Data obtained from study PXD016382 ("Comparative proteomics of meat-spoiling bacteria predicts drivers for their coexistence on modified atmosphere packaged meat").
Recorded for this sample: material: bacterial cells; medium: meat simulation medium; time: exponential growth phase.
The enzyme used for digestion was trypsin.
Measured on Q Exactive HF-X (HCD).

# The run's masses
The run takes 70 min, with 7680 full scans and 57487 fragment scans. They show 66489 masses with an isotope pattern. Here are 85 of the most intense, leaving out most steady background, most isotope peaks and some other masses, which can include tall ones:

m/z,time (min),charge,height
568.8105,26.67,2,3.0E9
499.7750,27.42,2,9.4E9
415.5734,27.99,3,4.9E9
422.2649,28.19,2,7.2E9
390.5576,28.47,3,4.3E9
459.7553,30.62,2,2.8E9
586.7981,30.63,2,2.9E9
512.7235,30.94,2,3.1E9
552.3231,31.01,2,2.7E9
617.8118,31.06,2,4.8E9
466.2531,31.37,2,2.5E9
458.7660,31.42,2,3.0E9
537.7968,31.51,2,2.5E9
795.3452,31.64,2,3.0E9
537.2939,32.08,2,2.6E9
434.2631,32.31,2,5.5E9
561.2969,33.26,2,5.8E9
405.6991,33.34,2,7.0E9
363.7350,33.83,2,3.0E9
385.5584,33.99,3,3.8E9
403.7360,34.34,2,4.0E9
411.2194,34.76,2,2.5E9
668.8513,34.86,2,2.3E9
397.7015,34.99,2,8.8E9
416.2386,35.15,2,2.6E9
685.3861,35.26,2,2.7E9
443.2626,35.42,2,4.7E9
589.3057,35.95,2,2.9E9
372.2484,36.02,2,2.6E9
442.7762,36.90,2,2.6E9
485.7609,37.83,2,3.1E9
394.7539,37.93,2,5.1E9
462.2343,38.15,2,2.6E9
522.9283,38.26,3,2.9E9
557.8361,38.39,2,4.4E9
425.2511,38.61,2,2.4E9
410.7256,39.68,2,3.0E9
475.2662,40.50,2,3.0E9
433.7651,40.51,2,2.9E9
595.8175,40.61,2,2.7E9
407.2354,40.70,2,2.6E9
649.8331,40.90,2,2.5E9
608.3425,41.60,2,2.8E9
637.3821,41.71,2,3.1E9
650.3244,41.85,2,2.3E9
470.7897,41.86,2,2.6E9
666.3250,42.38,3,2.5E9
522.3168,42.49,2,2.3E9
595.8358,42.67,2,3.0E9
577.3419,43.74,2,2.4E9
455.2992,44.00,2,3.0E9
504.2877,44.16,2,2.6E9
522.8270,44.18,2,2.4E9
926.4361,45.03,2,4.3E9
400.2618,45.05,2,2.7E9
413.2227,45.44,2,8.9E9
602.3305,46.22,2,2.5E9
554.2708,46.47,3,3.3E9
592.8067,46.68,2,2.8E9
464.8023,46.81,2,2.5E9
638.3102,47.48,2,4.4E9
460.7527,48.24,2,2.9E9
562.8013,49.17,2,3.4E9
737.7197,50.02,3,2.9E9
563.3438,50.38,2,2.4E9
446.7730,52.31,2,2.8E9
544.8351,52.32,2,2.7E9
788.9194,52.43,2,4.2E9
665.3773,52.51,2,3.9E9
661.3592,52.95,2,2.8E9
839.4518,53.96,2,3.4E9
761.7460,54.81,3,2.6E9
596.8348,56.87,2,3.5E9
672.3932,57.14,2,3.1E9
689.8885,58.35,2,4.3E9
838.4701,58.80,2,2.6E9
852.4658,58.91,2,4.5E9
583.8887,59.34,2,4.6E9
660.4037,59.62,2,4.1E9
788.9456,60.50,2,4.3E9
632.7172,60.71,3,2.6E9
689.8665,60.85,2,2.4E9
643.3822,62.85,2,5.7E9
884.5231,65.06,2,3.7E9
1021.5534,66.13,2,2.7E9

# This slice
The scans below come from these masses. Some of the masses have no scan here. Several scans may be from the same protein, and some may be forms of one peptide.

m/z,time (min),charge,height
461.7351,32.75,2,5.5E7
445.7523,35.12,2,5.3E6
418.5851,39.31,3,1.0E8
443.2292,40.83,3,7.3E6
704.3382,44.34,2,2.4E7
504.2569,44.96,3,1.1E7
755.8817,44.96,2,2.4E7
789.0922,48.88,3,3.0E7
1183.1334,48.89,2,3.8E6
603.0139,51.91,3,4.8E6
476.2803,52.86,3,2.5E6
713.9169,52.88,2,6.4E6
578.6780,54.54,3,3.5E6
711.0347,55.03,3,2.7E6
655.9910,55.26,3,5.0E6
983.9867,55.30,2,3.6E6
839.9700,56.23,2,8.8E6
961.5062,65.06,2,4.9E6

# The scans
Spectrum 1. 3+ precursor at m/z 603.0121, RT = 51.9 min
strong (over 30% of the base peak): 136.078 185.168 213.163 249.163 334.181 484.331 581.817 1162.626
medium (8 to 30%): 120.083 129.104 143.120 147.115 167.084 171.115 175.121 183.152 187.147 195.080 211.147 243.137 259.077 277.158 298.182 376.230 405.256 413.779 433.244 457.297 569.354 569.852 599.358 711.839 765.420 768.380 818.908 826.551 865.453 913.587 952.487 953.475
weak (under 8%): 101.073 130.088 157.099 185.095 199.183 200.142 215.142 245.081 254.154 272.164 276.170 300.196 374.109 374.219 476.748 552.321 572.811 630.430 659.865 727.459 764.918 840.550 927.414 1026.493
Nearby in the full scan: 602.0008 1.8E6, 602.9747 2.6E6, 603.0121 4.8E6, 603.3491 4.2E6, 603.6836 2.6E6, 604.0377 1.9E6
Assigned peaks:
147.12  y1
552.32  y4
334.18  y5++
865.45  y7
952.49  y8
476.75  y8++
1162.63  y10
581.82  y10++
659.87  y12++
213.16  b2
376.23  b3
129.10  y1-H2O
130.09  y1-NH3
572.81  y10-H2O++
185.17  a2
254.15  internal GVP
298.18  internal PLS
136.08  Y immonium
Proposed sequence: LVYIGVPLSPTDYNKK
Confidence: firm, 99%

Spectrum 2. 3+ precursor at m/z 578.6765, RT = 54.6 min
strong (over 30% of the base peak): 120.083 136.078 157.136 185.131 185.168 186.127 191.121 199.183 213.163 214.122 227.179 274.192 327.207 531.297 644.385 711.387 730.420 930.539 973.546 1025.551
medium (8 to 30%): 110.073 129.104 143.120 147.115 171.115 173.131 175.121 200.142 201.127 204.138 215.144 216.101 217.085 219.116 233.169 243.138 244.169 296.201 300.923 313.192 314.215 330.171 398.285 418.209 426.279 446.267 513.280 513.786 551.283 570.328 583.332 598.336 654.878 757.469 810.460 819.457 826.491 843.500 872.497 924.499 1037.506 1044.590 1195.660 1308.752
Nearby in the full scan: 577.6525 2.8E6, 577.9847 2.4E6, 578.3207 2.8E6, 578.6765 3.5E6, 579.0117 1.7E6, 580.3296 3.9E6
Assigned peaks:
147.12  y1
204.14  y2
446.27  y4
583.33  y5
711.39  y7
810.46  y8
924.50  y9
1025.55  y10
513.28  y10++
1195.66  y12
598.34  y12++
1308.75  y13
654.88  y13++
213.16  b2
327.21  b3
426.28  b4
129.10  y1-H2O
186.13  y2-H2O
185.17  a2
398.29  a4
313.19  internal VNV
110.07  H immonium
513.79  y10++ isotope
Proposed sequence: IVNVLGITNVGAHLEGK
Confidence: firm, 99%

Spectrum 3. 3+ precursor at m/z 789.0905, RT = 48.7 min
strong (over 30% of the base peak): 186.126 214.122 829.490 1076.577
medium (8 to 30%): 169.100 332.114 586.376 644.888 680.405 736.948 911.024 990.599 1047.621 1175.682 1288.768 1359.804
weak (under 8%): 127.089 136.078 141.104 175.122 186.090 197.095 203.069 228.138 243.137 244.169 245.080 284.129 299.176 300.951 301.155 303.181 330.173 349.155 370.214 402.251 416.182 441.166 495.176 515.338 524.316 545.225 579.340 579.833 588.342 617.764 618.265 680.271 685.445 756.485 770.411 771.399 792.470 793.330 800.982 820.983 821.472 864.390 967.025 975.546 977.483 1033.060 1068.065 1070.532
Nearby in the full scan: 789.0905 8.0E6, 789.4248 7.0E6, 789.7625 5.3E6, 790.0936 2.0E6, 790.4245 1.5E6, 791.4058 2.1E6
Assigned peaks:
175.12  y1
303.18  y2
402.25  y3
515.34  y4
586.38  y5
685.45  y6
756.49  y7
990.60  y9
1047.62  y10
524.32  y10++
1175.68  y11
588.34  y11++
1288.77  y12
644.89  y12++
1359.80  y13
680.41  y13++
736.95  y14++
800.98  y15++
829.49  y16++
911.02  y17++
975.55  y18++
1033.06  y19++
1076.58  y20++
214.12  b2
301.16  b3
416.18  b4
545.23  b5
579.83  y11-NH3++
792.47  y15-NH3++
820.98  y16-NH3++
967.03  y18-NH3++
1068.07  y20-NH3++
197.10  b2-NH3
284.13  b3-NH3
186.13  a2
186.09  internal GQ
203.07  internal SD
228.14  internal VQ
245.08  internal DE
299.18  internal GQI
332.11  internal SDE
349.16  internal YGQ
370.21  internal GQIA
495.18  internal SDEY
136.08  Y immonium
Proposed sequence: NVSDEYGQIAIQGPHAVAIVQR
Confidence: firm, 99%

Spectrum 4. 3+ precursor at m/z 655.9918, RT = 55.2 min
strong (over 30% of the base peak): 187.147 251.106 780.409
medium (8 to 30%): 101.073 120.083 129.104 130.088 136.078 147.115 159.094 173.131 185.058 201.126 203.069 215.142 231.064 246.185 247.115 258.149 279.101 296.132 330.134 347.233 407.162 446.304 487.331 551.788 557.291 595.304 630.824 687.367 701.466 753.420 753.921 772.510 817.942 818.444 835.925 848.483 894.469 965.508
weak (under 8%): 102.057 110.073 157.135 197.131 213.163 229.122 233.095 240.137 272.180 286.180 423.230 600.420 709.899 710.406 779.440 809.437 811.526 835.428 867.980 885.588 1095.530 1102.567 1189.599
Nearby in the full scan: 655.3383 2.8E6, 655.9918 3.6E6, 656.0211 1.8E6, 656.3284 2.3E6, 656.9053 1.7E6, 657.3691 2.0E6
Assigned peaks:
147.12  y1
246.19  y2
347.23  y3
446.30  y4
779.44  y7
894.47  y8
965.51  y9
1102.57  y10
551.79  y10++
1189.60  y11
595.30  y11++
630.82  y12++
687.37  y13++
780.41  y14++
279.10  b2
407.16  b3
129.10  y1-H2O
130.09  y1-NH3
215.14  y4-NH3++
835.43  y15-H2O++
835.93  y15-NH3++
251.11  a2
173.13  internal VT-CO
201.13  internal VT
101.07  Q immonium
110.07  H immonium
120.08  F immonium
136.08  Y immonium
159.09  W immonium
Proposed sequence: DYQWLASHADAFDVTVK
Confidence: firm, 99%

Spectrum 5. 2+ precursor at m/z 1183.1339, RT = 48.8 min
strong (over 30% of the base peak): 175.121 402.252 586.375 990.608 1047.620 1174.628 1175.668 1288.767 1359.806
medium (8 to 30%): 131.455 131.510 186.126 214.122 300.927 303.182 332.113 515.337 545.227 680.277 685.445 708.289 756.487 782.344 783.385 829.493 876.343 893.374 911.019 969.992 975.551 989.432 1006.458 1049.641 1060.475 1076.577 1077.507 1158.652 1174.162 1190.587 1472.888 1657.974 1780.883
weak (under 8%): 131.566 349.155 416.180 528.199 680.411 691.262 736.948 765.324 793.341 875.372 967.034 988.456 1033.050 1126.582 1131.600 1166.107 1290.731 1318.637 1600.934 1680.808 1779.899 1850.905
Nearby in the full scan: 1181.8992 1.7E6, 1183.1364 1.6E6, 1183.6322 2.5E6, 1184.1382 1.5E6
Same neutral mass as scan 3, at another charge and at about the same time. Recurring here: that scan's y13, y13++, y14++, y16++, y17++, y18++, y19++ and y20++.
Assigned peaks:
175.12  y1
303.18  y2
402.25  y3
515.34  y4
586.38  y5
685.45  y6
756.49  y7
990.61  y9
1047.62  y10
1175.67  y11
1288.77  y12
1359.81  y13
680.41  y13++
1472.89  y14
736.95  y14++
1600.93  y15
1657.97  y16
829.49  y16++
911.02  y17++
975.55  y18++
1033.05  y19++
1076.58  y20++
214.12  b2
416.18  b4
545.23  b5
708.29  b6
765.32  b7
893.37  b8
1006.46  b9
1077.51  b10
1190.59  b11
1318.64  b12
1680.81  b16
1779.90  b17
1850.91  b18
1158.65  y11-NH3
967.03  y18-NH3++
528.20  b5-NH3
691.26  b6-NH3
875.37  b8-H2O
876.34  b8-NH3
988.46  b9-H2O
989.43  b9-NH3
1060.48  b10-NH3
186.13  a2
1174.63  precursor-NH3++
332.11  internal SDE
349.16  internal YGQ
Proposed sequence: NVSDEYGQIAIQGPHAVAIVQR
Confidence: firm, 99%

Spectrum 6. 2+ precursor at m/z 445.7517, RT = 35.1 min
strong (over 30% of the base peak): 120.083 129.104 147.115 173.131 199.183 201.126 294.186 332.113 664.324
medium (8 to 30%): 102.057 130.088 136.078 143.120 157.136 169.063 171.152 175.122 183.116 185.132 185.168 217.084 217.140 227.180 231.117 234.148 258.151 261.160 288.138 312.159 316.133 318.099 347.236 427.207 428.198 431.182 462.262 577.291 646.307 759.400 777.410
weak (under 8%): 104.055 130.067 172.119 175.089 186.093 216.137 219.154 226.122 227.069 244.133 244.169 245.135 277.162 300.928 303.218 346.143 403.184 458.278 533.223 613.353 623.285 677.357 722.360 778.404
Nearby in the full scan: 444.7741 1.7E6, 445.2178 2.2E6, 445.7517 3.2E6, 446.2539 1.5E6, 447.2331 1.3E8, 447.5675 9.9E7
Assigned peaks:
147.12  y1
234.15  y2
347.24  y3
462.26  y4
577.29  y5
664.32  y6
777.41  y7
227.18  b2
129.10  y1-H2O
130.09  y1-NH3
216.14  y2-H2O
646.31  y6-H2O
759.40  y7-H2O
199.18  a2
318.10  internal SN(+0.98)D
431.18  internal LSN(+0.98)D
Proposed sequence: LLSN(+0.98)DLSK
Confidence: firm, 99%

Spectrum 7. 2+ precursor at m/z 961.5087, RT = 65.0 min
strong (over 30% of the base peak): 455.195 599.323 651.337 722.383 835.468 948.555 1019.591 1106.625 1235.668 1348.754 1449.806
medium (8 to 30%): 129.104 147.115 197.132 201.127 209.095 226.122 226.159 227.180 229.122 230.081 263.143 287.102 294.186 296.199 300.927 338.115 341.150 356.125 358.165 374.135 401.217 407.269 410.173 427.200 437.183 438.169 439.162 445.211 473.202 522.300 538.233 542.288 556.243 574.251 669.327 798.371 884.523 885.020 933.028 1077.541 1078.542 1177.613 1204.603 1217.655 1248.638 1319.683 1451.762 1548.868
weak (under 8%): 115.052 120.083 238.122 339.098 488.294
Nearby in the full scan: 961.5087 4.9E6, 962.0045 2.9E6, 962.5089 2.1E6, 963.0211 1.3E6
Assigned peaks:
147.12  y1
294.19  y2
407.27  y3
522.30  y4
722.38  y6
835.47  y7
948.56  y8
1019.59  y9
1106.63  y10
1235.67  y11
1348.75  y12
1449.81  y13
1548.87  y14
115.05  b2
230.08  b3
287.10  b4
374.14  b5
473.20  b6
574.25  b7
129.10  y1-H2O
1217.66  y11-H2O
356.13  b5-H2O
455.20  b6-H2O
556.24  b7-H2O
669.33  b8-H2O
798.37  b9-H2O
445.21  a6
201.13  internal VT
227.18  internal LL
120.08  F immonium
Proposed sequence: GGDGSVTLESALLAEDIFK
Confidence: firm, 99%
Probably co-isolated: IDELMAAVDSYIPTPER (2+, m/z 960.49): b2 229.12, b3 358.17, y3 401.22, y5 599.32, y9 1077.54

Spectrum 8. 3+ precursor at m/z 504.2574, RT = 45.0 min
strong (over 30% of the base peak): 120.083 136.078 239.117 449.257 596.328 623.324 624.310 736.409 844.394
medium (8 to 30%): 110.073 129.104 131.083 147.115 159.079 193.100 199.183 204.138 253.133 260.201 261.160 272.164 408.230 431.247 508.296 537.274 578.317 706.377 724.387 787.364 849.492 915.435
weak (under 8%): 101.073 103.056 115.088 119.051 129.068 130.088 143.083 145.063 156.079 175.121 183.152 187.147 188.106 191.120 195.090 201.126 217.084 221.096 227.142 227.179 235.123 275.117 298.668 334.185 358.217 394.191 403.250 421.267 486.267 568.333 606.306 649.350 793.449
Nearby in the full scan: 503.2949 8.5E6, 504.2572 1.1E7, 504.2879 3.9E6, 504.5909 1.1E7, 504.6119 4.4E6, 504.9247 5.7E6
Assigned peaks:
147.12  y1
204.14  y2
261.16  y3
131.08  y3++
408.23  y4
537.27  y5
624.31  y6
394.19  y7++
844.39  y8
915.44  y9
239.12  b2
449.26  b4
596.33  b5
298.67  b5++
334.19  b6++
724.39  b7
129.10  y1-H2O
130.09  y1-NH3
431.25  b4-H2O
578.32  b5-H2O
649.35  b6-H2O
706.38  b7-H2O
568.33  a5
101.07  internal AG-CO
129.07  internal AG
193.10  internal GY-CO
217.08  internal SE
221.10  internal GY
358.22  internal PIF
110.07  H immonium
120.08  F immonium
136.08  Y immonium
Proposed sequence: HTPIFAGYSEFGGK
Confidence: firm, 99%
Probably co-isolated: SAIIDVYAR (2+, m/z 504.29): b2 159.08, y1 175.12, b3 272.16, y4 508.30, y5 623.32, y6 736.41, y7 849.49

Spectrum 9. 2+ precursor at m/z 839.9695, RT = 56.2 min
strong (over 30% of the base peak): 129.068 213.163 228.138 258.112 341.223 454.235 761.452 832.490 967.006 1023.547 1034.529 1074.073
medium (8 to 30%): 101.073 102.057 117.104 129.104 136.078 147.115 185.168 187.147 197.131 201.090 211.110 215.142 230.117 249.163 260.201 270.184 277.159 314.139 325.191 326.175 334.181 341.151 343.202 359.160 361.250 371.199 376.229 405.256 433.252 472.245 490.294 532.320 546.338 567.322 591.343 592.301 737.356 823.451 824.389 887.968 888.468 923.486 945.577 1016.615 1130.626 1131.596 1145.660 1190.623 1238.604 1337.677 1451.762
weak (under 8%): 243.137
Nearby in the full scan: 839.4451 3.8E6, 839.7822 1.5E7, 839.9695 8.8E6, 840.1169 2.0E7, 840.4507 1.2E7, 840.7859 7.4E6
Against scan 1, the neutral mass is about 128.09 Da lighter. Recurring here: scan 1's b2, b3 and y1. Shifted by that mass: that scan's y7 to 737.36 (y6 here), y8 to 824.39 (y7 here), y10 to 1034.53 (y9 here).
Assigned peaks:
147.12  y1
737.36  y6
824.39  y7
1034.53  y9
1190.62  y11
213.16  b2
376.23  b3
546.34  b5
129.10  y1-H2O
185.17  a2
136.08  Y immonium
Proposed sequence: LVYIGVPLSPTDYNK
Confidence: firm, 99%
Probably co-isolated: GAEITISAEGADEKEAIAGLTETLK (3+, m/z 839.78): b2 129.07, b3 258.11, y2 260.20, y3 361.25, b4 371.20, b5 472.25, y4 490.29, y5 591.34, y7 761.45, y8 832.49, y9 945.58, y10 1016.62, y11 1145.66

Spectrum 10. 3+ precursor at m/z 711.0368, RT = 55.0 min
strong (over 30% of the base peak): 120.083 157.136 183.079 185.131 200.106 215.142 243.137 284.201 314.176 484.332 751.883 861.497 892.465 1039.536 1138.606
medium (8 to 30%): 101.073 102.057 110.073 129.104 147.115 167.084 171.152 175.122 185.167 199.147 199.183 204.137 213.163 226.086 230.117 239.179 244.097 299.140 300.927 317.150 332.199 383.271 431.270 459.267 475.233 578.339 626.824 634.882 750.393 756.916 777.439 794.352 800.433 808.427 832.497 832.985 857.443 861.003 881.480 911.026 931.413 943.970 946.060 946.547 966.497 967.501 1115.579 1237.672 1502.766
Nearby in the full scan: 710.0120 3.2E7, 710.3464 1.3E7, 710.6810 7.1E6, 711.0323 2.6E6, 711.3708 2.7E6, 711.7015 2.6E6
Assigned peaks:
175.12  y1
475.23  y4
794.35  y7
931.41  y8
1502.77  y13
751.88  y13++
808.43  y14++
966.50  y17++
200.11  b2
857.44  b16++
183.08  b2-NH3
299.14  internal QST-H2O
317.15  internal QST
459.27  internal PTLF
101.07  Q immonium
102.06  E immonium
110.07  H immonium
120.08  F immonium
Proposed sequence: AQSTQIPTLFIHGFN(+0.98)GNER
Confidence: good, 85%

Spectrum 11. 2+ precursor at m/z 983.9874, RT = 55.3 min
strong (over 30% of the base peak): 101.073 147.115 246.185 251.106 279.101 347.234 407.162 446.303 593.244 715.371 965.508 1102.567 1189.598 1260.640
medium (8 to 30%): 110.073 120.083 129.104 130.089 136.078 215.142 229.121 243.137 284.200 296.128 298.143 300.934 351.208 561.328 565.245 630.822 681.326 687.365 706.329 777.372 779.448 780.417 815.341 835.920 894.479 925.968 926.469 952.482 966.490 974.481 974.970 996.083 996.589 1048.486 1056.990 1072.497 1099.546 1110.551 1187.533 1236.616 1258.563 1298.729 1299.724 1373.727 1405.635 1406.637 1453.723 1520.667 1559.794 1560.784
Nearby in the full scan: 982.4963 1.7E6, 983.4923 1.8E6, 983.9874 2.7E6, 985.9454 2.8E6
Assigned peaks:
147.12  y1
246.19  y2
347.23  y3
446.30  y4
561.33  y5
779.45  y7
965.51  y9
1102.57  y10
1189.60  y11
1260.64  y12
630.82  y12++
1373.73  y13
687.37  y13++
1559.79  y14
925.97  y16++
279.10  b2
407.16  b3
593.24  b4
706.33  b5
777.37  b6
1072.50  b9
1187.53  b10
1258.56  b11
1405.64  b12
1520.67  b13
129.10  y1-H2O
130.09  y1-NH3
835.92  y15-NH3++
251.11  a2
565.25  a4
974.48  precursor-H2O++
974.97  precursor-NH3++
101.07  Q immonium
110.07  H immonium
120.08  F immonium
136.08  Y immonium
926.47  y16++ isotope
1406.64  b12 isotope
1560.78  y14 isotope
Proposed sequence: DYQWLASHADAFDVTVK with an M+1 precursor
Confidence: firm, 99%

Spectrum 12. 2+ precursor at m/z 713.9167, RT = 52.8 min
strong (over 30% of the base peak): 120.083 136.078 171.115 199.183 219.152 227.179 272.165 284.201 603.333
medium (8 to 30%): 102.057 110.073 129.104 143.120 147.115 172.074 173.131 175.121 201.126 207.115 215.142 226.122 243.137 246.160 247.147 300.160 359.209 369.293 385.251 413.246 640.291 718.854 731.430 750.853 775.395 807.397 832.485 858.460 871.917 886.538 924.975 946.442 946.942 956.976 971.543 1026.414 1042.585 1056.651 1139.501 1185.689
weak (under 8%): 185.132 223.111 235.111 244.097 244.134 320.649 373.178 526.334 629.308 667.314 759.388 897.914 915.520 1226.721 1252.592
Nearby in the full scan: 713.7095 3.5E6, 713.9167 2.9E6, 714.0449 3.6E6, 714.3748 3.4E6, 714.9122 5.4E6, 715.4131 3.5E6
Assigned peaks:
147.12  y1
759.39  y6
858.46  y7
971.54  y8
1042.59  y9
201.13  b2
272.17  b3
385.25  b4
129.10  y1-H2O
173.13  a2
110.07  H immonium
120.08  F immonium
Proposed sequence: SIALALVNHDVFK
Confidence: firm, 99%
Probably co-isolated: IIGLELGADDYM(+15.99)TKPFSPR (3+, m/z 713.71): y1 175.12, b2 227.18, b3 284.20, y3 359.21, b5 526.33, y5 603.33, y6 731.43, y7 832.49

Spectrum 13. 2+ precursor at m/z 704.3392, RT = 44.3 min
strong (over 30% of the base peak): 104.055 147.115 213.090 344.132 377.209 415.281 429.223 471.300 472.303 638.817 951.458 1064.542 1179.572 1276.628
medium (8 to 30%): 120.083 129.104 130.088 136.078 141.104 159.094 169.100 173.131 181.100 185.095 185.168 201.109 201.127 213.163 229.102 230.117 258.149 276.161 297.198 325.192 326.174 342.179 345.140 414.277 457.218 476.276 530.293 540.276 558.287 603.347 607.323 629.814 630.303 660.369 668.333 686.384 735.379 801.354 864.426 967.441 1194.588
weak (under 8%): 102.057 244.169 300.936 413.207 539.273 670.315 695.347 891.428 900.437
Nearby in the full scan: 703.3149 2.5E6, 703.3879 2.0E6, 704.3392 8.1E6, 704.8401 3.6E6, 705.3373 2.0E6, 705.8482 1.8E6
Assigned peaks:
147.12  y1
276.16  y2
377.21  y3
476.28  y4
607.32  y5
735.38  y6
864.43  y7
951.46  y8
1064.54  y9
1179.57  y10
1276.63  y11
638.82  y11++
229.10  b2
344.13  b3
457.22  b4
801.35  b7
129.10  y1-H2O
130.09  y1-NH3
258.15  y2-H2O
629.81  y11-H2O++
630.30  y11-NH3++
201.11  a2
429.22  a4
173.13  internal IS-CO
185.10  internal PD-CO
201.13  internal IS
213.09  internal PD
326.17  internal PDI
413.21  internal PDIS
670.32  internal PDISEQ
102.06  E immonium
104.06  M immonium
Proposed sequence: MPDISEQMVTEK
Confidence: firm, 99%

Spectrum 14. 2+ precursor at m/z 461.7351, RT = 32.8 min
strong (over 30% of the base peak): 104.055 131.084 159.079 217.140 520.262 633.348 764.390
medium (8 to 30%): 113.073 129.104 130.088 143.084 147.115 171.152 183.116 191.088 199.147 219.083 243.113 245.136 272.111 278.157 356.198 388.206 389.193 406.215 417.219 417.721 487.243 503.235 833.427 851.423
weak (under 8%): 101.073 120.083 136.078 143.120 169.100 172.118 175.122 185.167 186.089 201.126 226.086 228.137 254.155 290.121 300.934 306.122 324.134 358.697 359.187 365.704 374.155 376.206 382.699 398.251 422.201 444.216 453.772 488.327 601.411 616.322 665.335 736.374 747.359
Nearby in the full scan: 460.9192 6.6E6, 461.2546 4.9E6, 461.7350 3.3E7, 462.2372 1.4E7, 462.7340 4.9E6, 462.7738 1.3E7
Assigned peaks:
147.12  y1
278.16  y2
406.22  y3
520.26  y4
633.35  y5
764.39  y6
382.70  y6++
851.42  y7
159.08  b2
290.12  b3
129.10  y1-H2O
130.09  y1-NH3
388.21  y3-H2O
389.19  y3-NH3
503.24  y4-NH3
616.32  y5-NH3
747.36  y6-NH3
272.11  b3-H2O
131.08  a2
191.09  internal SM-CO
217.14  internal MI-CO
219.08  internal SM
228.14  internal IN
243.11  internal NQ
245.14  internal MI
356.20  internal INQ
374.16  internal NQM
487.24  internal MINQ
101.07  Q immonium
104.06  M immonium
Proposed sequence: ASMINQMK
Confidence: firm, 99%

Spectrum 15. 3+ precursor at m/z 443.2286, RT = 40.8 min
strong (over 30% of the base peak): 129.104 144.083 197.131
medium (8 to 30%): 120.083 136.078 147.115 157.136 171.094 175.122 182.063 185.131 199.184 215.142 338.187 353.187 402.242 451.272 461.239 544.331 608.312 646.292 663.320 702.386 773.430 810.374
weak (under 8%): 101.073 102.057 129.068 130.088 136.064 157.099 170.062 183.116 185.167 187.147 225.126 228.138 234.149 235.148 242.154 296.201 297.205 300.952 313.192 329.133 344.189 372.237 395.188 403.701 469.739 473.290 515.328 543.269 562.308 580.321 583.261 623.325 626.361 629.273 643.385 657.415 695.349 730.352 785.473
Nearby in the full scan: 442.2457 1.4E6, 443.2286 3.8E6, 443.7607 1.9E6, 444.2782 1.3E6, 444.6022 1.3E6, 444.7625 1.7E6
Assigned peaks:
175.12  y1
338.19  y2
451.27  y3
580.32  y4
695.35  y5
810.37  y6
469.74  y7++
543.27  y8++
562.31  y4-H2O
225.13  b2-H2O
730.35  b6-H2O
102.06  a1
215.14  a2
120.08  F immonium
136.08  Y immonium
Proposed sequence: EIFKDDEIYR
Confidence: firm, 99%

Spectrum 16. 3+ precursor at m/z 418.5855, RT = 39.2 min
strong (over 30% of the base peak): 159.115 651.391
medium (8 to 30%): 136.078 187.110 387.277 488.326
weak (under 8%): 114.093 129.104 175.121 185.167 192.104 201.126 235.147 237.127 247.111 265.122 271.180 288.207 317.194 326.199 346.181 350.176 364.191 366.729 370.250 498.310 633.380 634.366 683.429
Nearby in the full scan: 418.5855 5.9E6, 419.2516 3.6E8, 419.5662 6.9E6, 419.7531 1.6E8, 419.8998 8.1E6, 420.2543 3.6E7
Assigned peaks:
175.12  y1
683.43  y7
201.13  a2
Proposed sequence: LDDVKPIGLGAR
Confidence: tentative, 60%

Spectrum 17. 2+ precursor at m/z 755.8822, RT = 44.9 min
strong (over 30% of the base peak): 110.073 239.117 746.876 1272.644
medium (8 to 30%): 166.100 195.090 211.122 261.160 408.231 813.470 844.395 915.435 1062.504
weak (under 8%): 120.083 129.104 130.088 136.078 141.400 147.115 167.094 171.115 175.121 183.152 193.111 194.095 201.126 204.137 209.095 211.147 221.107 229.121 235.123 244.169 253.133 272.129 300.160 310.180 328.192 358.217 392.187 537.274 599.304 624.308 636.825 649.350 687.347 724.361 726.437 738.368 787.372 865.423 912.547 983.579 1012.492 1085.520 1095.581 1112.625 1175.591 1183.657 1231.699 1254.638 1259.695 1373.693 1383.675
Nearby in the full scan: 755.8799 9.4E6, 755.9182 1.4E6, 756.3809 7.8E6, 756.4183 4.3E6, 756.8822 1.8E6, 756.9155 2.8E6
Same neutral mass as scan 8, at another charge and at about the same time. Recurring here: that scan's y1, y2, y3, y4, y5, y6, y8 and y9.
Assigned peaks:
147.12  y1
204.14  y2
261.16  y3
408.23  y4
537.27  y5
624.31  y6
787.37  y7
844.40  y8
915.44  y9
1062.50  y10
1175.59  y11
1272.64  y12
636.83  y12++
1373.69  y13
687.35  y13++
239.12  b2
129.10  y1-H2O
130.09  y1-NH3
1254.64  y12-H2O
221.11  b2-H2O
649.35  b6-H2O
1085.52  b10-H2O
211.12  a2
746.88  precursor-H2O++
183.15  internal PI-CO
211.15  internal PI
358.22  internal PIF
110.07  H immonium
120.08  F immonium
136.08  Y immonium
Proposed sequence: HTPIFAGYSEFGGK
Confidence: firm, 99%

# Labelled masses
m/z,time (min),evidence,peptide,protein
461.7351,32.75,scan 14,ASMINQMK,lutA
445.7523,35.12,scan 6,LLSN(+0.98)DLSK,gcvT
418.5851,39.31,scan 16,LDDVKPIGLGAR (uncertain),"gcvT, if the peptide is right"
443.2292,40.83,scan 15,EIFKDDEIYR,lutA
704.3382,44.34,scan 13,MPDISEQMVTEK,lutA
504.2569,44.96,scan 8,HTPIFAGYSEFGGK,gcvT
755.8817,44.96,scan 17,HTPIFAGYSEFGGK,gcvT
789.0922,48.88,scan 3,NVSDEYGQIAIQGPHAVAIVQR,gcvT
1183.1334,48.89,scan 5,NVSDEYGQIAIQGPHAVAIVQR,gcvT
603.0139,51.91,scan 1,LVYIGVPLSPTDYNKK,Alpha/beta hydrolase (A0A1D2K056)
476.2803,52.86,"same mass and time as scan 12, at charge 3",SIALALVNHDVFK,gcvT
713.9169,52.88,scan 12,SIALALVNHDVFK,gcvT
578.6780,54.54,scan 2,IVNVLGITNVGAHLEGK,lutA
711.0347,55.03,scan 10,AQSTQIPTLFIHGFN(+0.98)GNER,Alpha/beta hydrolase (A0A1D2K056)
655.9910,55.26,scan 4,DYQWLASHADAFDVTVK,gcvT
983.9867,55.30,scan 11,DYQWLASHADAFDVTVK with an M+1 precursor,gcvT
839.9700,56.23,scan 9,LVYIGVPLSPTDYNK,Alpha/beta hydrolase (A0A1D2K056)
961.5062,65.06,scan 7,GGDGSVTLESALLAEDIFK,Alpha/beta hydrolase (A0A1D2K056)

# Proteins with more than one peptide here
- Scans 1, 7, 9 and 10: 4 peptides of Alpha/beta hydrolase (BTBSAS_10159, A0A1D2K056). These scans cover residues 34-52, 162-177 and 214-232 of its 271 residues.
- Scans 2, 13, 14 and 15: 4 peptides of Iron-sulfur oxidase component (lutA, A0A1D2K8Z4). These scans cover residues 57-64, 88-97, 114-130 and 181-192 of its 243 residues.
- Scans 3, 4, 5, 6, 8, 11, 12 and 17: 5 peptides of Aminomethyltransferase (gcvT, A0A2X0S375). These scans cover residues 6-19, 71-78, 122-160 and 324-336 of its 363 residues. Scan 16 may belong here too.